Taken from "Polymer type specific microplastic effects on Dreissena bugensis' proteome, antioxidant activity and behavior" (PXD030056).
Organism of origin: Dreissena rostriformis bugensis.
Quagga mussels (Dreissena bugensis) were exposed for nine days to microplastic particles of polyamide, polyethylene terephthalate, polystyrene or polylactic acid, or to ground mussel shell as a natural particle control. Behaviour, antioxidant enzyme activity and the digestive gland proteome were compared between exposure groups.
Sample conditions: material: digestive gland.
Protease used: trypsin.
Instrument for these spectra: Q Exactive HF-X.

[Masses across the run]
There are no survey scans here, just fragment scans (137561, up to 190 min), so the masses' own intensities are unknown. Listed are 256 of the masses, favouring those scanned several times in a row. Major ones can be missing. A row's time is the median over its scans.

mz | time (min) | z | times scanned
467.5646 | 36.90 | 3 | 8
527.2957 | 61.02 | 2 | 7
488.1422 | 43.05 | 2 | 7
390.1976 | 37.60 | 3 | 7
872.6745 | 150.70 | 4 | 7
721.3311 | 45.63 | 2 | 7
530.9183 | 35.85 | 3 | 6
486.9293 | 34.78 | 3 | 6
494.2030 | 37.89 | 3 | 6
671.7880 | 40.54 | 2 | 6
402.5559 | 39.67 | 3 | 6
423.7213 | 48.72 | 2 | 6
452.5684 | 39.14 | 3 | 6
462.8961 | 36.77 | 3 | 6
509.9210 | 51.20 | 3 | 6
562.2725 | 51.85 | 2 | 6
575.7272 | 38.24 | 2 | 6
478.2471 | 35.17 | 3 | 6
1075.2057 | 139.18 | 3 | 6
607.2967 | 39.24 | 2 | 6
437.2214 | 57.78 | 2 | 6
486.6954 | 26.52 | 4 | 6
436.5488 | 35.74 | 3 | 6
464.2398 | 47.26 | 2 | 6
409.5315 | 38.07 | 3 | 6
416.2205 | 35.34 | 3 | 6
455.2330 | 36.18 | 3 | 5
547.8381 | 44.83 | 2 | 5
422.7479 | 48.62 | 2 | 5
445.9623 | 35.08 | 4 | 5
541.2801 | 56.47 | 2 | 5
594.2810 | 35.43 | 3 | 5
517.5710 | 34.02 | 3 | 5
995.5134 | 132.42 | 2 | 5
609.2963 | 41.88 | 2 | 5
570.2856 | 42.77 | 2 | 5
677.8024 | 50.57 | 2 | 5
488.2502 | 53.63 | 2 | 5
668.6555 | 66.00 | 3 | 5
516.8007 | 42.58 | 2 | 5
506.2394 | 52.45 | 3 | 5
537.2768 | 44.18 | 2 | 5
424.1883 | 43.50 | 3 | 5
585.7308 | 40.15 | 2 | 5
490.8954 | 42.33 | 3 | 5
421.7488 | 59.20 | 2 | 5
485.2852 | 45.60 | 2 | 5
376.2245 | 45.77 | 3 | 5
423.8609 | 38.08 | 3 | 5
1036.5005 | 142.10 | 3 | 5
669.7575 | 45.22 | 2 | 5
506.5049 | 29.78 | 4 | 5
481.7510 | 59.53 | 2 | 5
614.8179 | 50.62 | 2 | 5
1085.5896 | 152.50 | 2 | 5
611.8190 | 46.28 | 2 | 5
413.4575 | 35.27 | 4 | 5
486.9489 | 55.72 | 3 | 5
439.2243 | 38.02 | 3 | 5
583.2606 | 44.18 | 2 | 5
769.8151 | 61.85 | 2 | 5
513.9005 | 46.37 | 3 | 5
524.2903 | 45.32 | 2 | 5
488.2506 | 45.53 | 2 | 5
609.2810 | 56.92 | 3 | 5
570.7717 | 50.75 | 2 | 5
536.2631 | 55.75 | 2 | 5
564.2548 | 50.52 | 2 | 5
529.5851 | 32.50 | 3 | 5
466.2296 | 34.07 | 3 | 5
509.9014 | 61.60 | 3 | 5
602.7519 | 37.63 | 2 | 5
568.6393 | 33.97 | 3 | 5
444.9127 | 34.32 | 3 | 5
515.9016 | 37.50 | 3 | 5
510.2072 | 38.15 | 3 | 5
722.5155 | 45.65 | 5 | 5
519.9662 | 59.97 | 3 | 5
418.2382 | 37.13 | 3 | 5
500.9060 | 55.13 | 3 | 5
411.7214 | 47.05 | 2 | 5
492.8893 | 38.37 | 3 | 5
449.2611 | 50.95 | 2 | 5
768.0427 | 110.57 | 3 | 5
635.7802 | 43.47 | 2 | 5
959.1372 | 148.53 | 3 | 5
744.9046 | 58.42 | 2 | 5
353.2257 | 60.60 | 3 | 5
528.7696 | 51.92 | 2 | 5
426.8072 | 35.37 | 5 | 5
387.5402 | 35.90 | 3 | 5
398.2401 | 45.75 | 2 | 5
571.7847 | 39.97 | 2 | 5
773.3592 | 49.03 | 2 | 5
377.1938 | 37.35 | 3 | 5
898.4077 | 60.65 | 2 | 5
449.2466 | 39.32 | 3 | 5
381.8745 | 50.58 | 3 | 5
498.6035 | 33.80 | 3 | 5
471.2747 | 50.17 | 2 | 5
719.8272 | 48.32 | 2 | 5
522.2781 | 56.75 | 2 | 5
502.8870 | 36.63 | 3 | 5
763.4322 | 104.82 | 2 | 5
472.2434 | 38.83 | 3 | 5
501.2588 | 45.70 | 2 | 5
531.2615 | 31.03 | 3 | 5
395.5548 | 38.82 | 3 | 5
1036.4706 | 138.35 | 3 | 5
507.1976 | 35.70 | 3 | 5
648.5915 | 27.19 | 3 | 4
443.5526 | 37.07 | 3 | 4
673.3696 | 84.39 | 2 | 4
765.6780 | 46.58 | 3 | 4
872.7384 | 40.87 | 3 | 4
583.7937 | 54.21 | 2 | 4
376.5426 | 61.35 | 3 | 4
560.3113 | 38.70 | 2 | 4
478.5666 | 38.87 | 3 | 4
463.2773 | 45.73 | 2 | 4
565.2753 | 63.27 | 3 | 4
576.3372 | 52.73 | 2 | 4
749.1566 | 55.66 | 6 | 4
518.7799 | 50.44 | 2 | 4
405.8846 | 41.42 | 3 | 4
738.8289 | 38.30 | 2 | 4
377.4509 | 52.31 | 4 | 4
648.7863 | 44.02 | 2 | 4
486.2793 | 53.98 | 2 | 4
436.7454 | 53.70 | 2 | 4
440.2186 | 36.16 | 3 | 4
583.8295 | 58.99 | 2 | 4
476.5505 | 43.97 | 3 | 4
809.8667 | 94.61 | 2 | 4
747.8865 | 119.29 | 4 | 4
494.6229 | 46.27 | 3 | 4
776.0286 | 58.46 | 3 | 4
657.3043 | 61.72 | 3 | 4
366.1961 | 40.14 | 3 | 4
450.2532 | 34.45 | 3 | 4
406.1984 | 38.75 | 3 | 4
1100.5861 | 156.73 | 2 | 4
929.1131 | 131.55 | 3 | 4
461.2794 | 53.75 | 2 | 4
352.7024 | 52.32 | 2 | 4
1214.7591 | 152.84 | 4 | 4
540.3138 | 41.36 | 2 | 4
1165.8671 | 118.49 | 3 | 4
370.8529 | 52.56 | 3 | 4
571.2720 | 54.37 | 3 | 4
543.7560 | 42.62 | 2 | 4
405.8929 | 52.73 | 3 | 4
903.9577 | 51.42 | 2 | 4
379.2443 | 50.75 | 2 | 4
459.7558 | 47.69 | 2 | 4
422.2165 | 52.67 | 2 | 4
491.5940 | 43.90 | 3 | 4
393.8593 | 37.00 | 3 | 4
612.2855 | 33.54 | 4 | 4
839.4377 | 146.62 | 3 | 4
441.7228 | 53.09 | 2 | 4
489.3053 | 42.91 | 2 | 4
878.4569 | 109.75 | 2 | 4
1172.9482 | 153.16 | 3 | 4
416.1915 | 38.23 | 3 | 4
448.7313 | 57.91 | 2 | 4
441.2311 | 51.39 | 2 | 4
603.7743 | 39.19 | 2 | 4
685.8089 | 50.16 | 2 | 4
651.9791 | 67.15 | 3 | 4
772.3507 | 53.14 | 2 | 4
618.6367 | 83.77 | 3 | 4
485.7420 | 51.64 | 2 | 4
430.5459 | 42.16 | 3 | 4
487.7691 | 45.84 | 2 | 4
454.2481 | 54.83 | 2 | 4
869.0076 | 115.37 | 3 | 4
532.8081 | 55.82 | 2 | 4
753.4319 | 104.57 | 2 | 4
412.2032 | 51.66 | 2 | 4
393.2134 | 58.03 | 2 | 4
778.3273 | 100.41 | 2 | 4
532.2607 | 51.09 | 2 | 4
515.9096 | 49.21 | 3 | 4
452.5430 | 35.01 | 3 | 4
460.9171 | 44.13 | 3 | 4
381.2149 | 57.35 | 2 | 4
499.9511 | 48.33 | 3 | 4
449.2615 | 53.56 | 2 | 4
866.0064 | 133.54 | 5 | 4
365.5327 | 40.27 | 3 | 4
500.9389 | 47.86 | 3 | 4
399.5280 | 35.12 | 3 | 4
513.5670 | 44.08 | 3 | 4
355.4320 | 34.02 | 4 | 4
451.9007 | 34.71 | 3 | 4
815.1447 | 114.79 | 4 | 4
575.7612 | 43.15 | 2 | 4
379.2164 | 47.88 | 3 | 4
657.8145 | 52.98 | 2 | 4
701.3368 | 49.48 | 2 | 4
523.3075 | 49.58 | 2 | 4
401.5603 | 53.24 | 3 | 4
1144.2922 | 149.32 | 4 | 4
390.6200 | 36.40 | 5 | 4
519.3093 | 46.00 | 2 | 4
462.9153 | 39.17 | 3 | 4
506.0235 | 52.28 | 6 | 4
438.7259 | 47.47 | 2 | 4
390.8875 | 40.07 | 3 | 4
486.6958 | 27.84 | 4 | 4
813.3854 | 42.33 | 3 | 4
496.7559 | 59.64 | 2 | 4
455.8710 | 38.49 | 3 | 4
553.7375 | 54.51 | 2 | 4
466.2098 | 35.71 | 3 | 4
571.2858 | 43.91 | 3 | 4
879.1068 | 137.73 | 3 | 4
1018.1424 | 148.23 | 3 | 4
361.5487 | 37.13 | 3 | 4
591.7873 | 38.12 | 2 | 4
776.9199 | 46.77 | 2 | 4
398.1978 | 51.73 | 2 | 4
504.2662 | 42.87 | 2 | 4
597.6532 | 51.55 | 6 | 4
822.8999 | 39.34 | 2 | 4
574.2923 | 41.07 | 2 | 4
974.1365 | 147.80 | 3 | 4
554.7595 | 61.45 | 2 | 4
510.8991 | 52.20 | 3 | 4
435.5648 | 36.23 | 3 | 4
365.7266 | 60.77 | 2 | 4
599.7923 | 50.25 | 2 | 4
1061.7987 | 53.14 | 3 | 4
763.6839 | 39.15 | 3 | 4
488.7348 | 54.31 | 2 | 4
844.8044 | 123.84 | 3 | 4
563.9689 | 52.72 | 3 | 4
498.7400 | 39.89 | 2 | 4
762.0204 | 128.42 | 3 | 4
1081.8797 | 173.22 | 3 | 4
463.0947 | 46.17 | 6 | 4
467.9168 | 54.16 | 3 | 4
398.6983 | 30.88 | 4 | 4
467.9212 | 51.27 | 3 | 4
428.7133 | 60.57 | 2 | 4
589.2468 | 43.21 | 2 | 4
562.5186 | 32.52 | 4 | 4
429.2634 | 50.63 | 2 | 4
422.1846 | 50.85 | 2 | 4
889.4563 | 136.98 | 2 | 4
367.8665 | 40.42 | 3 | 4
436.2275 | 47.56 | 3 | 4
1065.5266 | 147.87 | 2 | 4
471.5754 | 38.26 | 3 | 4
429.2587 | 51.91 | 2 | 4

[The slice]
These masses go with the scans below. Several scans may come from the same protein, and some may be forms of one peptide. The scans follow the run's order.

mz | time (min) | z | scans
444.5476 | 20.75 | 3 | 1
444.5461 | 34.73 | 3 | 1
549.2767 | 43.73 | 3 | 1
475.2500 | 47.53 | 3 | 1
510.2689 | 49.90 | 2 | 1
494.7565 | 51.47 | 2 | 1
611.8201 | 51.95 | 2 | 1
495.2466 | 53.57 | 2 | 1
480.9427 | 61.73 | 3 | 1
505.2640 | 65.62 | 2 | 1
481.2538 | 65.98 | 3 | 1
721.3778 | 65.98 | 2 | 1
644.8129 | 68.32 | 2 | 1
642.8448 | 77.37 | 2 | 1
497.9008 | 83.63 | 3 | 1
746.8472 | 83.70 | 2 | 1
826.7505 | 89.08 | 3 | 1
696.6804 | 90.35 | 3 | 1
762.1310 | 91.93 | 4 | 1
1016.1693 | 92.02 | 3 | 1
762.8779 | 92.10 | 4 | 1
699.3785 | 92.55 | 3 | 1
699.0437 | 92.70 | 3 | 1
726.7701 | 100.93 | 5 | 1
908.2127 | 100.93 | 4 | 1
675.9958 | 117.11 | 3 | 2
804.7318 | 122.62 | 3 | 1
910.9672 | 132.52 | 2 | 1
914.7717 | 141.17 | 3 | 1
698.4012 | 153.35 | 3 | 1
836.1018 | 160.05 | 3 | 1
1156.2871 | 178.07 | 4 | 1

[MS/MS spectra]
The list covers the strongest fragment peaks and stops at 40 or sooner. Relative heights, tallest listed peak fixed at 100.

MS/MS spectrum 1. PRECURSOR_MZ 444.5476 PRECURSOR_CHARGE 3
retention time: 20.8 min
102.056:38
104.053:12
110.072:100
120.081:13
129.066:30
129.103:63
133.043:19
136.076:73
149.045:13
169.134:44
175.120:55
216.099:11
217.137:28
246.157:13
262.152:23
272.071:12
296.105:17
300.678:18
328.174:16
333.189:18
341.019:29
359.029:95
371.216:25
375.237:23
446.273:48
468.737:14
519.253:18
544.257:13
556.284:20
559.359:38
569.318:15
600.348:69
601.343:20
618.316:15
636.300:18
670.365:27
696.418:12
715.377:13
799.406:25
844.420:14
Peak assignments:
y1 175.12
y2 246.16
y5 600.35
y5++ 300.68
y6 715.38
y7 844.42
y9++ 544.26
a2 217.14
E immonium 102.06
M immonium 104.05
Best match: IMNEEDPEKAR [99%]
Likely also present: RGGGDIEC(cam)YNC(cam)HETGHISR (5+), giving y2 262.15, b4 328.17, y3 375.24, b6 556.28, y5 569.32, y6 670.37, y7 799.41

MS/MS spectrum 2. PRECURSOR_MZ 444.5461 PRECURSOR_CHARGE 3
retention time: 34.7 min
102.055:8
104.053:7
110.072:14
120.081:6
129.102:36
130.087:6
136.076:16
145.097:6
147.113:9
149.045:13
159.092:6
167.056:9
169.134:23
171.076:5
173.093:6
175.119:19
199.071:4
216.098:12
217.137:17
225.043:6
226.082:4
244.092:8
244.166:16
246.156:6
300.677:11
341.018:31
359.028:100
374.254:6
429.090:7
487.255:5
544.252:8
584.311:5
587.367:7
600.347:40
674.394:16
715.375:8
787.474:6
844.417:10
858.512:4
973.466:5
The same precursor as scan 1, but 14 min later. Shared peaks include that scan's y1, y2, y5, y5++, y6, y7 and y9++.
Peak assignments:
y1 175.12
y2 246.16
y3 374.25
y5 600.35
y5++ 300.68
y6 715.38
y7 844.42
y8 973.47
y9++ 544.25
a2 217.14
E immonium 102.06
M immonium 104.05
Best match: IMNEEDPEKAR [99%]
Likely also present: ATNTSALSGAGVKR (3+), giving b2 173.09, y6 587.37, y7 674.39, y8 787.47, y9 858.51

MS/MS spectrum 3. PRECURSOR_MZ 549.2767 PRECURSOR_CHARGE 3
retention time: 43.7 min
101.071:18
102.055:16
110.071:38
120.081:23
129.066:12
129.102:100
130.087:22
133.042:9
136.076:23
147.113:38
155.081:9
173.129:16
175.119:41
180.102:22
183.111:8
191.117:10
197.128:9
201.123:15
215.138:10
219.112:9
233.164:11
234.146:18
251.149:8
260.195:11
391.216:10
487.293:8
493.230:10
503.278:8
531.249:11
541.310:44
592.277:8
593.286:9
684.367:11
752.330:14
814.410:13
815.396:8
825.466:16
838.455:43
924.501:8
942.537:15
Peak assignments:
y1 147.11
y2 260.20
y4 503.28
y7 814.41
y1-H2O 129.10
y1-NH3 130.09
b2-NH3 183.11
b7-NH3 815.40
Q immonium 101.07
E immonium 102.06
H immonium 110.07
F immonium 120.08
Best match: KAFLDEQSSHNELK [90%]

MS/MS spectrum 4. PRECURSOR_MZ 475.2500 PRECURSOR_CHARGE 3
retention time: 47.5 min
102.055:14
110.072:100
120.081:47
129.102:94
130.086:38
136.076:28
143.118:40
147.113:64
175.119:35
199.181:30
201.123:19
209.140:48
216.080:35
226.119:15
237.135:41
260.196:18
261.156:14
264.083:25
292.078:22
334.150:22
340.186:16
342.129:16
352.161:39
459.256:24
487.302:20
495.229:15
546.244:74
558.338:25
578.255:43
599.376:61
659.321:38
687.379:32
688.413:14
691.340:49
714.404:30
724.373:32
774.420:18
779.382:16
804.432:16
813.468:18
Peak assignments:
y1 175.12
y4 487.30
y5 558.34
y6 687.38
b5 495.23
E immonium 102.06
H immonium 110.07
Best match: AAHSQLQEAAQLR at M+1 [55%]; else AAHSQLQ(deam)EAAQLR [25%]; else anything else [20%]

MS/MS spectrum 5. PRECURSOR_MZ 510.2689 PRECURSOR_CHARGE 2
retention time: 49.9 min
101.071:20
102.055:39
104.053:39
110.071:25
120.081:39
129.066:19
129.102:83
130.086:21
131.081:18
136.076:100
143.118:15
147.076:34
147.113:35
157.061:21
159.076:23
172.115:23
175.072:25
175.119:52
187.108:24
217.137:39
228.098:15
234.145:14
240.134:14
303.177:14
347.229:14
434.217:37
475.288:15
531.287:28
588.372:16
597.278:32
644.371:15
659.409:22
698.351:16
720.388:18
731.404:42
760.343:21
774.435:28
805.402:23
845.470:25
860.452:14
Peak assignments:
y1 147.11
y3 347.23
y4 475.29
y5 588.37
y6 659.41
y7 774.44
y8 845.47
b2 175.07
b8 760.34
y1-H2O 129.10
y1-NH3 130.09
b2-H2O 157.06
b3-H2O 228.10
a2 147.08
Q immonium 101.07
Best match: SSADAIQSIK [90%]

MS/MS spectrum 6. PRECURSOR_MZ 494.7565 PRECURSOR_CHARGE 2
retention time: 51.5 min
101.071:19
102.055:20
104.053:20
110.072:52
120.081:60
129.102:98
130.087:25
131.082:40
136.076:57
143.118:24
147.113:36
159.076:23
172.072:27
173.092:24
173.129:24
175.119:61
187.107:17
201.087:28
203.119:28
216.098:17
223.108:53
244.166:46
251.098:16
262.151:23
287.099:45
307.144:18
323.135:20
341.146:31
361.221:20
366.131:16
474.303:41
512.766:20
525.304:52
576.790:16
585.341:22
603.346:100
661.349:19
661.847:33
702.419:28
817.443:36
Peak assignments:
y1 175.12
y2 262.15
y3 361.22
y4 474.30
y5 603.35
y6 702.42
y7 817.44
b2 172.07
b3 287.10
y5-H2O 585.34
E immonium 102.06
Best match: GNDVELVSR [99%]

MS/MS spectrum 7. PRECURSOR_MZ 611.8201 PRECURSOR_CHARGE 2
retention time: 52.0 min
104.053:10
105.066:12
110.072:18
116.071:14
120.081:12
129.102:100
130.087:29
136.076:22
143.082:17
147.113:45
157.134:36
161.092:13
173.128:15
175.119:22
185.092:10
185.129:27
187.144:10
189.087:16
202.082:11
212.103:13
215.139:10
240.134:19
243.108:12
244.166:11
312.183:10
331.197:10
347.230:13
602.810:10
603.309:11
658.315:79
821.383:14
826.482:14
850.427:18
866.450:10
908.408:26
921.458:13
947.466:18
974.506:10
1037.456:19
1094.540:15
Peak assignments:
y1 147.11
y3 347.23
y8 947.47
y9 1094.54
y1-H2O 129.10
y1-NH3 130.09
p-H2O++ 602.81
p-NH3++ 603.31
F immonium 120.08
Best match: KFEQEVDSLK [90%]

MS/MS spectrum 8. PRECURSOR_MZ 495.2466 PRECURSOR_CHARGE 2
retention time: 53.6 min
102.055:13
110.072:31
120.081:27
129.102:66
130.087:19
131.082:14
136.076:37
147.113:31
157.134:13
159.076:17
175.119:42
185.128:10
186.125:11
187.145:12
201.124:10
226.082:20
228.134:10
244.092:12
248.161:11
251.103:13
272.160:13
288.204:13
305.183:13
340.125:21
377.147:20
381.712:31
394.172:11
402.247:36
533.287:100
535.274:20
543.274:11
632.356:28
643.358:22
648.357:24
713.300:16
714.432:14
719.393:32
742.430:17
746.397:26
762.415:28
Peak assignments:
y1 175.12
y2 288.20
y3 402.25
y4 533.29
y5 632.36
y6 746.40
b2 244.09
b2-H2O 226.08
b3-H2O 340.13
a1 102.06
Best match: ENNVMNIR [99%]

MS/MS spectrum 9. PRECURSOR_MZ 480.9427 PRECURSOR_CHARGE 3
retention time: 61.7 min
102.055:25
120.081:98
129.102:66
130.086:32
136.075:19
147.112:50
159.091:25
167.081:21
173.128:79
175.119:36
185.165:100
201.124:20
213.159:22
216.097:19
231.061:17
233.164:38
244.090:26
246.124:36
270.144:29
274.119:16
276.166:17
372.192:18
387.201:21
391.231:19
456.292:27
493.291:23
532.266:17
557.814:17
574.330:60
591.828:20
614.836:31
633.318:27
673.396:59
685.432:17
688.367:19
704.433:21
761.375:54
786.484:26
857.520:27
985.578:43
Peak assignments:
y1 147.11
y5 673.40
y6 786.48
y7 857.52
y9 985.58
y9++ 493.29
y10++ 557.81
y11++ 614.84
b2 213.16
y1-H2O 129.10
y1-NH3 130.09
b11-H2O++ 574.33
a2 185.17
E immonium 102.06
Best match: VINEGAALLRQEK [99%]

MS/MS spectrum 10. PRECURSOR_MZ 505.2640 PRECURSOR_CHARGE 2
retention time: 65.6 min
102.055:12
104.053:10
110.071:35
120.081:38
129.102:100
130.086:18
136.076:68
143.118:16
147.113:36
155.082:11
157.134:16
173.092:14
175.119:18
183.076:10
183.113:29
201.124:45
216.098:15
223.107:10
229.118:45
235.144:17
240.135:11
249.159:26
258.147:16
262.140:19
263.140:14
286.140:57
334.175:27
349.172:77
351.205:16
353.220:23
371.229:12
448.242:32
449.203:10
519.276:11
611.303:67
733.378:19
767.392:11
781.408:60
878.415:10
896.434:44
Peak assignments:
y1 147.11
y2 262.14
y3 349.17
y4 448.24
y5 611.30
y7 781.41
y8 896.43
b2 229.12
b3 286.14
y1-H2O 129.10
y1-NH3 130.09
a2 201.12
a3 258.15
internal YV-CO 235.14
internal YV 263.14
internal GIY 334.18
internal DGIY 449.20
Y immonium 136.08
Best match: LDGIYVSDK [99%]

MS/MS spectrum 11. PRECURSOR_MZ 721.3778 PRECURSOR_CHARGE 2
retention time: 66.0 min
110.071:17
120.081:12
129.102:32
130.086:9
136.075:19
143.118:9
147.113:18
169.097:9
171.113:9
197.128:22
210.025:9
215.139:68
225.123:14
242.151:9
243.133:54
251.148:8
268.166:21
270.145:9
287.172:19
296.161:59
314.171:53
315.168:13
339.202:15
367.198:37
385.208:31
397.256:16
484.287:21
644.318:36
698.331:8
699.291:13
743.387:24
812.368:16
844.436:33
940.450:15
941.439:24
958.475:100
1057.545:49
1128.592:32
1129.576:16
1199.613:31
Peak assignments:
y1 147.11
y3 397.26
y4 484.29
y5 644.32
y6 743.39
y7 844.44
y9 1057.55
y10 1128.59
y11 1199.61
b2 243.13
b3 314.17
b4 385.21
y1-H2O 129.10
y1-NH3 130.09
b2-H2O 225.12
b3-H2O 296.16
b4-H2O 367.20
b9-H2O 940.45
b9-NH3 941.44
a2 215.14
internal AV-CO 143.12
internal AV 171.11
internal AAV 242.15
internal HI 251.15
internal VNT 315.17
H immonium 110.07
Best match: ELAAVNTVC(cam)SHIK [99%]

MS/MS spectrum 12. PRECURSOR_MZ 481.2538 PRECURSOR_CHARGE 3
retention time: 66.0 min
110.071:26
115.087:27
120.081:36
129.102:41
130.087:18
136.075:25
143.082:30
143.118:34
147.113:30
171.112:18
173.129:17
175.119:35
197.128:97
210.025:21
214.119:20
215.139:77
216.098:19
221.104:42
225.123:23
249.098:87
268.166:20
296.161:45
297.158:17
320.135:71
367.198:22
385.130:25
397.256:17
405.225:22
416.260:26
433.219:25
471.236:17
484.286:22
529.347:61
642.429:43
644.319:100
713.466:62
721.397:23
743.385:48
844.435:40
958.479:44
The same neutral mass as scan 11, at another charge and at about the same time. Recurring here: that scan's y1, y3, y5, y6 and y7.
Peak assignments:
y1 147.11
y3 397.26
y5 644.32
y6 743.39
y7 844.44
y1-H2O 129.10
y1-NH3 130.09
b2-H2O 225.12
b3-H2O 296.16
b4-H2O 367.20
a2 215.14
internal C(cam)SH 385.13
H immonium 110.07
Best match: ELAAVNTVC(cam)SHIK [99%]

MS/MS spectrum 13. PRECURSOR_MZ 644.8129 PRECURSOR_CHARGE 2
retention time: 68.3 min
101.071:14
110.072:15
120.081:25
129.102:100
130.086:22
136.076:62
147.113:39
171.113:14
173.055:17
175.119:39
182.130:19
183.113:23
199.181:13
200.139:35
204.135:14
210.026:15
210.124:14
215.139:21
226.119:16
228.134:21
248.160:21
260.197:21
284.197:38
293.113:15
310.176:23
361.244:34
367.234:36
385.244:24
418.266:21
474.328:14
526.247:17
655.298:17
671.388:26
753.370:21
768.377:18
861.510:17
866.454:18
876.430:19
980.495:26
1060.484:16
Peak assignments:
y1 147.11
y2 310.18
y4 526.25
y5 655.30
y6 768.38
y8 1060.48
b2 228.13
y1-H2O 129.10
y1-NH3 130.09
b2-H2O 210.12
a1 101.07
a2 200.14
Y immonium 136.08
Best match: QVYEIESEYK at M+1 [99%]

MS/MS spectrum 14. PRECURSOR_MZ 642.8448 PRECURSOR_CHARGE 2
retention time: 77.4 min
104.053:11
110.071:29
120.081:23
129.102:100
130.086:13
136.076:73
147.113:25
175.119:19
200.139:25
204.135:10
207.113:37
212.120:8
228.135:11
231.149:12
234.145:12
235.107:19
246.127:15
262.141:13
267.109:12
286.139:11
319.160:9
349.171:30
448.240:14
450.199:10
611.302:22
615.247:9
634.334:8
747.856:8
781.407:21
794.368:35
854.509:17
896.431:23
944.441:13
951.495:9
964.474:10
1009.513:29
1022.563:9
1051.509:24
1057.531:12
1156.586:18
Against scan 10, the neutral mass is about 275.16 Da heavier. Recurring here: that scan's y1, y2, y3, y4, y5, y7 and y8.
Peak assignments:
y1 147.11
y2 262.14
y3 349.17
y4 448.24
y5 611.30
y7 781.41
y8 896.43
y9 1009.51
y10 1156.59
y1-H2O 129.10
y1-NH3 130.09
p-NH3++ 634.33
internal LDG 286.14
F immonium 120.08
Y immonium 136.08
Best match: KFLDGIYVSDK [99%]

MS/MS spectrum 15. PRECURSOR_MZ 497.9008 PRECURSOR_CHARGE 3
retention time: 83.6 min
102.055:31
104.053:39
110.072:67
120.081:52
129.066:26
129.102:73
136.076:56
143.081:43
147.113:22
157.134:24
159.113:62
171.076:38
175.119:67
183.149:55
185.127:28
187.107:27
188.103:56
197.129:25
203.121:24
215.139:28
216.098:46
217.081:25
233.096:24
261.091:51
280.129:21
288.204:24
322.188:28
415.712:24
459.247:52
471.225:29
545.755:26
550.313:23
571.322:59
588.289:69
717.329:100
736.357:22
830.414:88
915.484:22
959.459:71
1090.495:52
Peak assignments:
y1 175.12
y2 322.19
y3 459.25
y4 588.29
y5 717.33
y6 830.41
y6++ 415.71
y7 959.46
y8 1090.50
y8++ 545.76
b2 216.10
y7-H2O++ 471.23
a2 188.10
internal SV-CO 159.11
internal SV 187.11
internal ME-CO 233.10
internal ME 261.09
E immonium 102.06
M immonium 104.05
H immonium 110.07
F immonium 120.08
Best match: NTSVMEIEEHFR [99%]

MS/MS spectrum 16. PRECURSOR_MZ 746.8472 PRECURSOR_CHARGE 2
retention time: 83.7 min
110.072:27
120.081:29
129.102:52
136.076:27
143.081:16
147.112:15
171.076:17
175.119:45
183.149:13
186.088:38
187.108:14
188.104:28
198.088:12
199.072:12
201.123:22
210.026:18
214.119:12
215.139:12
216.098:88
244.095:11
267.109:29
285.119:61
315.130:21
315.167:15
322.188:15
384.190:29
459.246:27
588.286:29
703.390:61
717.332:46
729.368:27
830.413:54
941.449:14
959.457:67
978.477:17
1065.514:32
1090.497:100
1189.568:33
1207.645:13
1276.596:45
Peak assignments:
y1 175.12
y2 322.19
y3 459.25
y4 588.29
y5 717.33
y6 830.41
y7 959.46
y8 1090.50
y9 1189.57
y10 1276.60
b2 216.10
y7-H2O 941.45
b2-H2O 198.09
b2-NH3 199.07
b3-H2O 285.12
b4-H2O 384.19
a2 188.10
internal SV 187.11
internal EH 267.11
H immonium 110.07
F immonium 120.08
Best match: NTSVMEIEEHFR at M+1 [99%]

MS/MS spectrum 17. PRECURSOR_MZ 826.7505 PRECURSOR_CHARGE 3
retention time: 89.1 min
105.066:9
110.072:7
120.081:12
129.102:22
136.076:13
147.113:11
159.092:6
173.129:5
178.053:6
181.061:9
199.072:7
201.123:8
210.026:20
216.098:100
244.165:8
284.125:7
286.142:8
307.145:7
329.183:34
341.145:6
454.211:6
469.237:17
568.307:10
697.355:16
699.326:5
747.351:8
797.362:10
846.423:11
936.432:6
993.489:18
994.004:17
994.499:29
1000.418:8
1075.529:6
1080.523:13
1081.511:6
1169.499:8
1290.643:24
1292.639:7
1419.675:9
Peak assignments:
y1 147.11
y2 307.15
y3 454.21
y6 797.36
y8 993.49
y9 1080.52
y11 1290.64
y12 1419.68
y18++ 994.00
y19++ 1075.53
b2 216.10
b3 329.18
y1-H2O 129.10
b2-NH3 199.07
internal IS-CO 173.13
internal IS 201.12
internal PAD 284.13
internal PADG 341.15
internal PADGK 469.24
internal PADGKV 568.31
F immonium 120.08
Y immonium 136.08
y18++ 13C 994.50
Best match: SQIYPADGKVEPISPVNTQFC(cam)K [99%]

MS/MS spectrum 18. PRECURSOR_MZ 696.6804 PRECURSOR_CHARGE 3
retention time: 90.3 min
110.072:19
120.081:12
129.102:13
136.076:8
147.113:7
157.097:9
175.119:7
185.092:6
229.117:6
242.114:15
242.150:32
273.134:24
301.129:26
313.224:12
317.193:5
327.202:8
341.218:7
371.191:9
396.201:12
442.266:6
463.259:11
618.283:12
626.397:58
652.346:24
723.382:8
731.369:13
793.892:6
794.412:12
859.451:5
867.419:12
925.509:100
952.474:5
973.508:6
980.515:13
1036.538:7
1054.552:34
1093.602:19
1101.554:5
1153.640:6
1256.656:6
Peak assignments:
y1 175.12
y5 618.28
y6 731.37
y7 859.45
y8 973.51
y9 1101.55
y13++ 793.89
y14++ 867.42
y16++ 952.47
b2 185.09
b3 242.11
y5-NH3++ 301.13
a2 157.10
internal ELQ 371.19
F immonium 120.08
Best match: SPGIFNEELQNKIEENAR [99%]

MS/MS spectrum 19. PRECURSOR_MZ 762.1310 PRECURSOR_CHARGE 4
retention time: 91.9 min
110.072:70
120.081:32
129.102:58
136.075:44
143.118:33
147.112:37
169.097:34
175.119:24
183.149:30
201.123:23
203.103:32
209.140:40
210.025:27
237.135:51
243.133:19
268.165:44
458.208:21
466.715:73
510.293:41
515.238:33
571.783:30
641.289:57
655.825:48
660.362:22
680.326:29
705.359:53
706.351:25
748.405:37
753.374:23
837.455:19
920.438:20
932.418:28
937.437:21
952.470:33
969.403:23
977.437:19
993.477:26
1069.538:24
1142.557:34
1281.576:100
Peak assignments:
y1 147.11
y6 680.33
y8 969.40
y11 1281.58
y11++ 641.29
y17++ 952.47
b2 237.14
b8 932.42
b8++ 466.72
b9++ 515.24
b10 1142.56
b10++ 571.78
b12++ 655.83
b13++ 705.36
y1-H2O 129.10
b8-NH3++ 458.21
a2 209.14
internal PA 169.10
internal LE 243.13
internal PAV 268.17
internal PAVLE 510.29
H immonium 110.07
Y immonium 136.08
Best match: HVIDNHTDPIPAVLEIPSKEC(cam)PYDASK [90%]

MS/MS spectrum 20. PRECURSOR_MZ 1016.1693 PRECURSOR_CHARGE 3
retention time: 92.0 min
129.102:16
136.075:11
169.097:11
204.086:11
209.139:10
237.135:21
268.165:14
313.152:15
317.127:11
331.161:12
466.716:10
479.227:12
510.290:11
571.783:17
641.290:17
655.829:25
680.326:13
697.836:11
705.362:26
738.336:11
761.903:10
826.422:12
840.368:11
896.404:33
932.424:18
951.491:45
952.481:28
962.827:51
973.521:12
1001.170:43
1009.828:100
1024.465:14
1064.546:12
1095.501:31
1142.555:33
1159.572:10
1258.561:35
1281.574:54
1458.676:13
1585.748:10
Peak assignments:
y6 680.33
y11 1281.57
y11++ 641.29
y12++ 697.84
y17++ 952.48
b2 237.14
b8 932.42
b8++ 466.72
b10 1142.56
b10++ 571.78
b12++ 655.83
b13++ 705.36
b14++ 761.90
b15++ 826.42
y1-H2O 129.10
a2 209.14
p-H2O+++ 1009.83
internal PA 169.10
internal PAV 268.17
internal PAVLE 510.29
Y immonium 136.08
Best match: HVIDNHTDPIPAVLEIPSKEC(cam)PYDASK at M+1 [90%]

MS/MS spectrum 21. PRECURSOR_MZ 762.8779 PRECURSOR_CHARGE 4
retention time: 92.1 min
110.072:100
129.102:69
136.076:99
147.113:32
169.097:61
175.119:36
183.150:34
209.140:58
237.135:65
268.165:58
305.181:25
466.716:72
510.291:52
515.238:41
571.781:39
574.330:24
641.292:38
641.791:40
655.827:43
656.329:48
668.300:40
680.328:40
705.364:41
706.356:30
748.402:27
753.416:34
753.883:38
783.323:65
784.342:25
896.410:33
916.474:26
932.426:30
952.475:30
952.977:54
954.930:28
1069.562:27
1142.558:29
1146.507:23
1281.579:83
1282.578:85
Peak assignments:
y1 147.11
y3 305.18
y6 680.33
y11 1281.58
y11++ 641.29
y17++ 952.48
b2 237.14
b8 932.43
b8++ 466.72
b9++ 515.24
b10 1142.56
b10++ 571.78
b12++ 655.83
b13++ 705.36
y1-H2O 129.10
a2 209.14
internal PA 169.10
internal PAV 268.17
internal PAVLE 510.29
H immonium 110.07
Y immonium 136.08
y11++ 13C 641.79
b12++ 13C 656.33
y17++ 13C 952.98
y11 13C 1282.58
Best match: HVIDNHTDPIPAVLEIPSKEC(cam)PYDASK at M+3 [90%]

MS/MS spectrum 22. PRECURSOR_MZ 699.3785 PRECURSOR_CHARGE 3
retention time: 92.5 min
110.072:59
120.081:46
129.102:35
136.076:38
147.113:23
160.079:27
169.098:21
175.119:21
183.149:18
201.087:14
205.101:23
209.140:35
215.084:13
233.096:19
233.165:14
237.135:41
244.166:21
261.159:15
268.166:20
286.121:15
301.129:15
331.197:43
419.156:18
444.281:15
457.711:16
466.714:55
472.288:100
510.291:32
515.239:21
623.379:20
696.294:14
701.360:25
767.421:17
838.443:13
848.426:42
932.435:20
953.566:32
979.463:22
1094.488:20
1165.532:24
Peak assignments:
y1 147.11
y3 331.20
y4 444.28
y9 953.57
b2 237.14
b8++ 466.71
b9++ 515.24
y1-H2O 129.10
b8-H2O++ 457.71
a2 209.14
internal PAV 268.17
internal PAVLE 510.29
internal PAVLEI 623.38
H immonium 110.07
Best match: HVIDNHTDPIPAVLEIPSK at M+1 [90%]

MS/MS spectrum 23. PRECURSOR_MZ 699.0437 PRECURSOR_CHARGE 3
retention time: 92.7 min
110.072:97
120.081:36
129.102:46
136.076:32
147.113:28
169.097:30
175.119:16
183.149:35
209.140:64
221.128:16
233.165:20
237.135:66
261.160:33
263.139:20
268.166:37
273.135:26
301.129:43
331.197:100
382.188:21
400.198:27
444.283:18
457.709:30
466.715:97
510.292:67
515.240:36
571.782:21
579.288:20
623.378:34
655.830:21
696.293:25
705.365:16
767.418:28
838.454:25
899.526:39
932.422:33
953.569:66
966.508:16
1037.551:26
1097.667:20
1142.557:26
Compared with scan 19, this peptide measures about 950.39 Da lighter. Recurring here: scan 19's b8, b8++, b9++, b10, b10++, b12++, b13++ and y1. Moved by the same mass: that scan's y11 to 331.20 (y3 here).
Peak assignments:
y1 147.11
y3 331.20
y4 444.28
y9 953.57
b2 237.14
b5 579.29
b8 932.42
b8++ 466.72
b9++ 515.24
b10 1142.56
b10++ 571.78
b12++ 655.83
b13++ 705.37
y1-H2O 129.10
b7-H2O++ 400.20
b8-H2O++ 457.71
a2 209.14
internal PA 169.10
internal PAV 268.17
internal PAVLE 510.29
internal PAVLEI 623.38
H immonium 110.07
Best match: HVIDNHTDPIPAVLEIPSK [99%]

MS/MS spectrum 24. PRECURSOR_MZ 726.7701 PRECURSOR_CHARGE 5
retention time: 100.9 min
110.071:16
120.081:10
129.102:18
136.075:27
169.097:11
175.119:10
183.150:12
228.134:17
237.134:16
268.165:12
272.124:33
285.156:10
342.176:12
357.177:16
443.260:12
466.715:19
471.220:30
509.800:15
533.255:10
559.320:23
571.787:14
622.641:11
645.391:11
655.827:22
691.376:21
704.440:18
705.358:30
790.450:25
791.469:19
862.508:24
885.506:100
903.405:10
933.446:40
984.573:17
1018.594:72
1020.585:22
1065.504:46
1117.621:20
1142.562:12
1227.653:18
Compared with scan 19, the neutral mass is about 584.32 Da heavier. Recurring here: that scan's b2, b8++, b10, b10++, b12++ and b13++. Shifted by that mass, divided by the ion's charge: that scan's y11++ to 933.45 (y16++ here).
Peak assignments:
y1 175.12
y16++ 933.45
y16+++ 622.64
b2 237.13
b8++ 466.72
b10 1142.56
b10++ 571.79
b12++ 655.83
b13++ 705.36
internal PAV 268.17
H immonium 110.07
Y immonium 136.08
Best match: HVIDNHTDPIPAVLEIPSKEC(cam)PYDASKDSILR [60%]; else anything else [40%]

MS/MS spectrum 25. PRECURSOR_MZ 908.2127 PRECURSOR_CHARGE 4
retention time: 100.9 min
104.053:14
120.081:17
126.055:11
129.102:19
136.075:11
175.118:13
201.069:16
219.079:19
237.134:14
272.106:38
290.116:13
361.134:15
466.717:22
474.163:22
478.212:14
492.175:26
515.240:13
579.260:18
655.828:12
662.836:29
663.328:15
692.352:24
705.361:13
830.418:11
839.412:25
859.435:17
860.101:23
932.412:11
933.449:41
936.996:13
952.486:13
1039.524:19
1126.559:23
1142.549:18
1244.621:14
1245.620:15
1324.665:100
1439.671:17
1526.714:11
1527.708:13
Compared with scan 19, this peptide measures about 584.33 Da heavier. Recurring here: scan 19's b2, b8, b8++, b9++, b10, b12++ and b13++. Moved by the same mass, divided by the ion's charge: that scan's y11++ to 933.45 (y16++ here), y17++ to 1244.62 (y22++ here).
Peak assignments:
y1 175.12
y16++ 933.45
y22++ 1244.62
b2 237.13
b8 932.41
b8++ 466.72
b9++ 515.24
b10 1142.55
b12++ 655.83
b13++ 705.36
Y immonium 136.08
Best match: HVIDNHTDPIPAVLEIPSKEC(cam)PYDASKDSILR [90%]

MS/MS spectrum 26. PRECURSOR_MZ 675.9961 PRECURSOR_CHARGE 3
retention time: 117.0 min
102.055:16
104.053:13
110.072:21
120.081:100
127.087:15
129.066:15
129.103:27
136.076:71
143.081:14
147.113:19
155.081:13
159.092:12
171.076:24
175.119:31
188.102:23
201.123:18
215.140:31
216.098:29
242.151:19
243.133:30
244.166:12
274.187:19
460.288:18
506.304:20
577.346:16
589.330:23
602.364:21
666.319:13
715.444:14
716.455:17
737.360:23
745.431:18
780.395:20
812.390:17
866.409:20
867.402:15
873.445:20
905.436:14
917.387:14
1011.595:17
Peak assignments:
y1 147.11
y12++ 812.39
y14++ 905.44
b2 216.10
y1-H2O 129.10
y12-CH4SO++ 780.40
y14-CH4SO++ 873.45
a2 188.10
E immonium 102.06
M immonium 104.05
H immonium 110.07
F immonium 120.08
Best match: NTSVM(ox)EIEEHFREFIK at M+1 [35%]; else anything else [65%]

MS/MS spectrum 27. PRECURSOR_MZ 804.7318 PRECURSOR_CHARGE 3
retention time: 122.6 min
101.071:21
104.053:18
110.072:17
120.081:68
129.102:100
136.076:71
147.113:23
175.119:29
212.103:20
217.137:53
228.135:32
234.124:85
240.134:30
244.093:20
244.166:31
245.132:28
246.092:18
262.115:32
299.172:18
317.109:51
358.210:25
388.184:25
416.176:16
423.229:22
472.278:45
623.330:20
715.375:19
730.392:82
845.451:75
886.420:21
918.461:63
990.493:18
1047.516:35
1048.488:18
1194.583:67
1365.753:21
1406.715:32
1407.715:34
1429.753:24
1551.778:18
Peak assignments:
y1 147.11
y2 244.17
y3 358.21
y7 845.45
y7++ 423.23
y12 1406.72
b2 262.12
y1-H2O 129.10
a2 234.12
M immonium 104.05
F immonium 120.08
Y immonium 136.08
y12 13C 1407.72
Best match: NFMNEIEKPMGLYPNYINPK [90%]

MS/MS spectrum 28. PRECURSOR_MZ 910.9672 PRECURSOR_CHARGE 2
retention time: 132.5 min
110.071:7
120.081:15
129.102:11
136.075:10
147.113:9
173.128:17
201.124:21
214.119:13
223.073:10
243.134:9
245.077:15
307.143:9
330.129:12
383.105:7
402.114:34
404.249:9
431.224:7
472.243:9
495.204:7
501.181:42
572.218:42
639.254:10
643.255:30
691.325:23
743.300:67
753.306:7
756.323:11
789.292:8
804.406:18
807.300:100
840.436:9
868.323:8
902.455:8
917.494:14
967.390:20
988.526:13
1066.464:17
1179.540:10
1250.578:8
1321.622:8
Peak assignments:
y1 147.11
y4 404.25
y7 691.33
y8 804.41
y9 917.49
y10 988.53
b2 201.12
y1-H2O 129.10
a2 173.13
p-NH3++ 902.46
F immonium 120.08
Best match: SILEENFAIIGDDGLSK [90%]

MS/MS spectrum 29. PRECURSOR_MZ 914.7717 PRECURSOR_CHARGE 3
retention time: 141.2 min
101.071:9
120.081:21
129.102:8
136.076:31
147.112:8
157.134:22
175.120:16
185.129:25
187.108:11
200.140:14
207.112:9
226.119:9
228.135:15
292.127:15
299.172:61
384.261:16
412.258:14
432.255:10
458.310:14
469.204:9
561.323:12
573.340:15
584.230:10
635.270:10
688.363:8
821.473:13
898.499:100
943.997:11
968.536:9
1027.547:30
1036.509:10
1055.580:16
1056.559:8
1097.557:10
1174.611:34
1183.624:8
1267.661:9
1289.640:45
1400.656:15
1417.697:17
Peak assignments:
y1 147.11
y5 561.32
y7 821.47
y8 968.54
y9 1055.58
y10 1183.62
b5 635.27
y1-H2O 129.10
a2 187.11
Q immonium 101.07
F immonium 120.08
Y immonium 136.08
Best match: DVYQENPQQDDVQQSFFLAETLK [90%]

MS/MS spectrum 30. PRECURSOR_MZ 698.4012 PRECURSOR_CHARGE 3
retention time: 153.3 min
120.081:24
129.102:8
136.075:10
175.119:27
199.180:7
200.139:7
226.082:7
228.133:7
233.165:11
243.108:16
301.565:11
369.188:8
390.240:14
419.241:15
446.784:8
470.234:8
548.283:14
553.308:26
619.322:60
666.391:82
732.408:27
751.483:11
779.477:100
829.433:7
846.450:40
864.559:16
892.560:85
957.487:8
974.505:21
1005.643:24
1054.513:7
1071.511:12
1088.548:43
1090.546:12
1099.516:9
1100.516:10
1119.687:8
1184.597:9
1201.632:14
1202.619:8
Peak assignments: no ion series assigned
Best match: unknown

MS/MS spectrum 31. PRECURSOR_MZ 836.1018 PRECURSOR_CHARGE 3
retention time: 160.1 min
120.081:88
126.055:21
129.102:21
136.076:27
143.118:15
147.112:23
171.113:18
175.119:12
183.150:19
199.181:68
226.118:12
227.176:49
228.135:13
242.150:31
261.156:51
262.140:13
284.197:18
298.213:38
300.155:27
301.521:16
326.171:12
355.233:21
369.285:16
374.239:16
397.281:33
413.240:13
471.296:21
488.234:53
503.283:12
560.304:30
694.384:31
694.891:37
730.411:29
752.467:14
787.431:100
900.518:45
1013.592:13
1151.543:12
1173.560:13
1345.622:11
Peak assignments:
y1 147.11
y2 261.16
y3 374.24
y4 503.28
y5 560.30
y7 730.41
y8 787.43
y9 900.52
y10 1013.59
b2 227.18
b3 298.21
b4 397.28
b13 1345.62
y1-H2O 129.10
a2 199.18
a4 369.29
internal AV-CO 143.12
internal AV 171.11
internal IN 228.14
internal IAV 284.20
internal IGE 300.16
internal IGEI 413.24
F immonium 120.08
Best match: LIAVIGDEDTC(cam)TGFLLGGIGEINK at M+1 [99%]

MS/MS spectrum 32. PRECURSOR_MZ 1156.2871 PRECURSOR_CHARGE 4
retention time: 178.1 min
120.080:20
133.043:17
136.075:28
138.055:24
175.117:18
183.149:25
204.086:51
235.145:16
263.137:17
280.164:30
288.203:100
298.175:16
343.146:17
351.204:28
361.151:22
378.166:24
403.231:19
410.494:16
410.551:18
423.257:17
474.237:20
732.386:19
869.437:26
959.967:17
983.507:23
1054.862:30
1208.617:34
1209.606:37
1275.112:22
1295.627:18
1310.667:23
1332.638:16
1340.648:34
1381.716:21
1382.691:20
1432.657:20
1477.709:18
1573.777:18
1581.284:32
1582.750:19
Peak assignments:
y1 175.12
y2 288.20
y3 403.23
y6 732.39
y7 869.44
y10 1208.62
y11 1295.63
y17++ 959.97
y22++ 1275.11
y23++ 1340.65
y28++ 1581.28
b2 263.14
b3 378.17
y21-NH3++ 1209.61
a2 235.15
internal PLS-H2O 280.16
internal PLS 298.18
F immonium 120.08
C(cam) immonium 133.04
Y immonium 136.08
Best match: VYDAC(cam)MDAFDC(cam)LPLSALMNQQFLC(cam)VHGGLSPEIHTLDDIR [90%]

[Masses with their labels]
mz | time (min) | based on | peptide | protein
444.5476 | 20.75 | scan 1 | IMNEEDPEKAR | PAT complex subunit CCDC47 (A0A9D4FBZ4)
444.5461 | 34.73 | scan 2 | IMNEEDPEKAR | PAT complex subunit CCDC47 (A0A9D4FBZ4)
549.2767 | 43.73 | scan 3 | KAFLDEQSSHNELK | Protein phosphatase 1 regulatory subunit 21 (A0A9D4L8U2)
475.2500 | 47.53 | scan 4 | AAHSQLQEAAQLR at M+1 (uncertain) | PAT complex subunit CCDC47 (A0A9D4FBZ4), if the peptide is right
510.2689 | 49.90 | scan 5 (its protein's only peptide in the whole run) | SSADAIQSIK | Sjoegren syndrome/scleroderma autoantigen 1 (A0A9D4L3J7) (rests on one peptide)
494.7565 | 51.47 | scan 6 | GNDVELVSR | Large ribosomal subunit protein uL6 (A0A9D4LCF1)
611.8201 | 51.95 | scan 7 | KFEQEVDSLK | Protein phosphatase 1 regulatory subunit 21 (A0A9D4L8U2)
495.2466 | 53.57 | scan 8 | ENNVMNIR | Serine/threonine-protein phosphatase (A0A9D4LSF6)
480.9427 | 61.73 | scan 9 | VINEGAALLRQEK | Serine/threonine-protein phosphatase (A0A9D4LSF6)
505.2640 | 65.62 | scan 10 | LDGIYVSDK | Large ribosomal subunit protein uL6 (A0A9D4LCF1)
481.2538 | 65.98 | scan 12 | ELAAVNTVC(cam)SHIK | Large ribosomal subunit protein uL6 (A0A9D4LCF1)
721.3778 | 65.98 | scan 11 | ELAAVNTVC(cam)SHIK | Large ribosomal subunit protein uL6 (A0A9D4LCF1)
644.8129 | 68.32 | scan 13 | QVYEIESEYK at M+1 | Protein phosphatase 1 regulatory subunit 21 (A0A9D4L8U2)
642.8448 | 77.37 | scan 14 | KFLDGIYVSDK | Large ribosomal subunit protein uL6 (A0A9D4LCF1)
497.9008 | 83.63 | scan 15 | NTSVMEIEEHFR | V-type proton ATPase subunit F (A0A9D4BLF2)
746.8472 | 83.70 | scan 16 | NTSVMEIEEHFR at M+1 | V-type proton ATPase subunit F (A0A9D4BLF2)
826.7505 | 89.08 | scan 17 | SQIYPADGKVEPISPVNTQFC(cam)K | Protein phosphatase 1 regulatory subunit 21 (A0A9D4L8U2)
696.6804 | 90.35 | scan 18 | SPGIFNEELQNKIEENAR | Protein phosphatase 1 regulatory subunit 21 (A0A9D4L8U2)
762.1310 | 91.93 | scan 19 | HVIDNHTDPIPAVLEIPSKEC(cam)PYDASK | V-type proton ATPase subunit F (A0A9D4BLF2)
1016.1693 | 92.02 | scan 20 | HVIDNHTDPIPAVLEIPSKEC(cam)PYDASK at M+1 | V-type proton ATPase subunit F (A0A9D4BLF2)
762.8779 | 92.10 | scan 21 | HVIDNHTDPIPAVLEIPSKEC(cam)PYDASK at M+3 | V-type proton ATPase subunit F (A0A9D4BLF2)
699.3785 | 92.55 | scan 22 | HVIDNHTDPIPAVLEIPSK at M+1 | V-type proton ATPase subunit F (A0A9D4BLF2)
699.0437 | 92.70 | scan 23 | HVIDNHTDPIPAVLEIPSK | V-type proton ATPase subunit F (A0A9D4BLF2)
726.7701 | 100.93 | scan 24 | HVIDNHTDPIPAVLEIPSKEC(cam)PYDASKDSILR (uncertain) | V-type proton ATPase subunit F (A0A9D4BLF2), if the peptide is right
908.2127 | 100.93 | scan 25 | HVIDNHTDPIPAVLEIPSKEC(cam)PYDASKDSILR | V-type proton ATPase subunit F (A0A9D4BLF2)
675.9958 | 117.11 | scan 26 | NTSVM(ox)EIEEHFREFIK at M+1 (only a guess) | V-type proton ATPase subunit F (A0A9D4BLF2), if the peptide is right
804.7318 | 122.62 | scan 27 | NFMNEIEKPMGLYPNYINPK | alpha-1,2-Mannosidase (A0A9D4D5M2)
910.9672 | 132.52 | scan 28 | SILEENFAIIGDDGLSK | PAT complex subunit CCDC47 (A0A9D4FBZ4)
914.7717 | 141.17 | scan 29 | DVYQENPQQDDVQQSFFLAETLK | alpha-1,2-Mannosidase (A0A9D4D5M2)
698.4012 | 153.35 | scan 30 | not assigned | -
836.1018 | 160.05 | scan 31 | LIAVIGDEDTC(cam)TGFLLGGIGEINK at M+1 | V-type proton ATPase subunit F (A0A9D4BLF2)
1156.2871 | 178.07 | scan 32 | VYDAC(cam)MDAFDC(cam)LPLSALMNQQFLC(cam)VHGGLSPEIHTLDDIR | Serine/threonine-protein phosphatase (A0A9D4LSF6)

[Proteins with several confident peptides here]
- Scans 1, 2 and 28: 2 peptides of PAT complex subunit CCDC47 (DPMN_149564, A0A9D4FBZ4, Dreissena polymorpha). These scans cover residues 211-227 and 479-489 of its 515 residues. Scan 4 may belong here too.
- Scans 3, 7, 13, 17 and 18: 5 peptides of Protein phosphatase 1 regulatory subunit 21 (DPMN_095927, A0A9D4L8U2, Dreissena polymorpha). These scans cover residues 27-40, 52-61, 101-118, 122-131 and 278-299 of its 792 residues.
- Scans 6, 10, 11, 12 and 14: 4 peptides of Large ribosomal subunit protein uL6 (DPMN_097829, A0A9D4LCF1, Dreissena polymorpha). These scans cover residues 64-76, 146-154 and 172-182 of its 189 residues.
- Scans 8, 9 and 32: 3 peptides of Serine/threonine-protein phosphatase (DPMN_027203, A0A9D4LSF6, Dreissena polymorpha). These scans cover residues 61-73, 171-210 and 322-329 of its 383 residues.
- Scans 15, 16, 19, 20, 21, 22, 23, 25 and 31: 5 peptides of V-type proton ATPase subunit F (DPMN_074274, A0A9D4BLF2, Dreissena polymorpha). These scans cover residues 10-33, 45-56 and 79-110 of its 122 residues. Scans 24 and 26 may belong here too.
- Scans 27 and 29: 2 peptides of alpha-1,2-Mannosidase (DPMN_045104, A0A9D4D5M2, Dreissena polymorpha). These scans cover residues 106-125 and 316-338 of its 392 residues.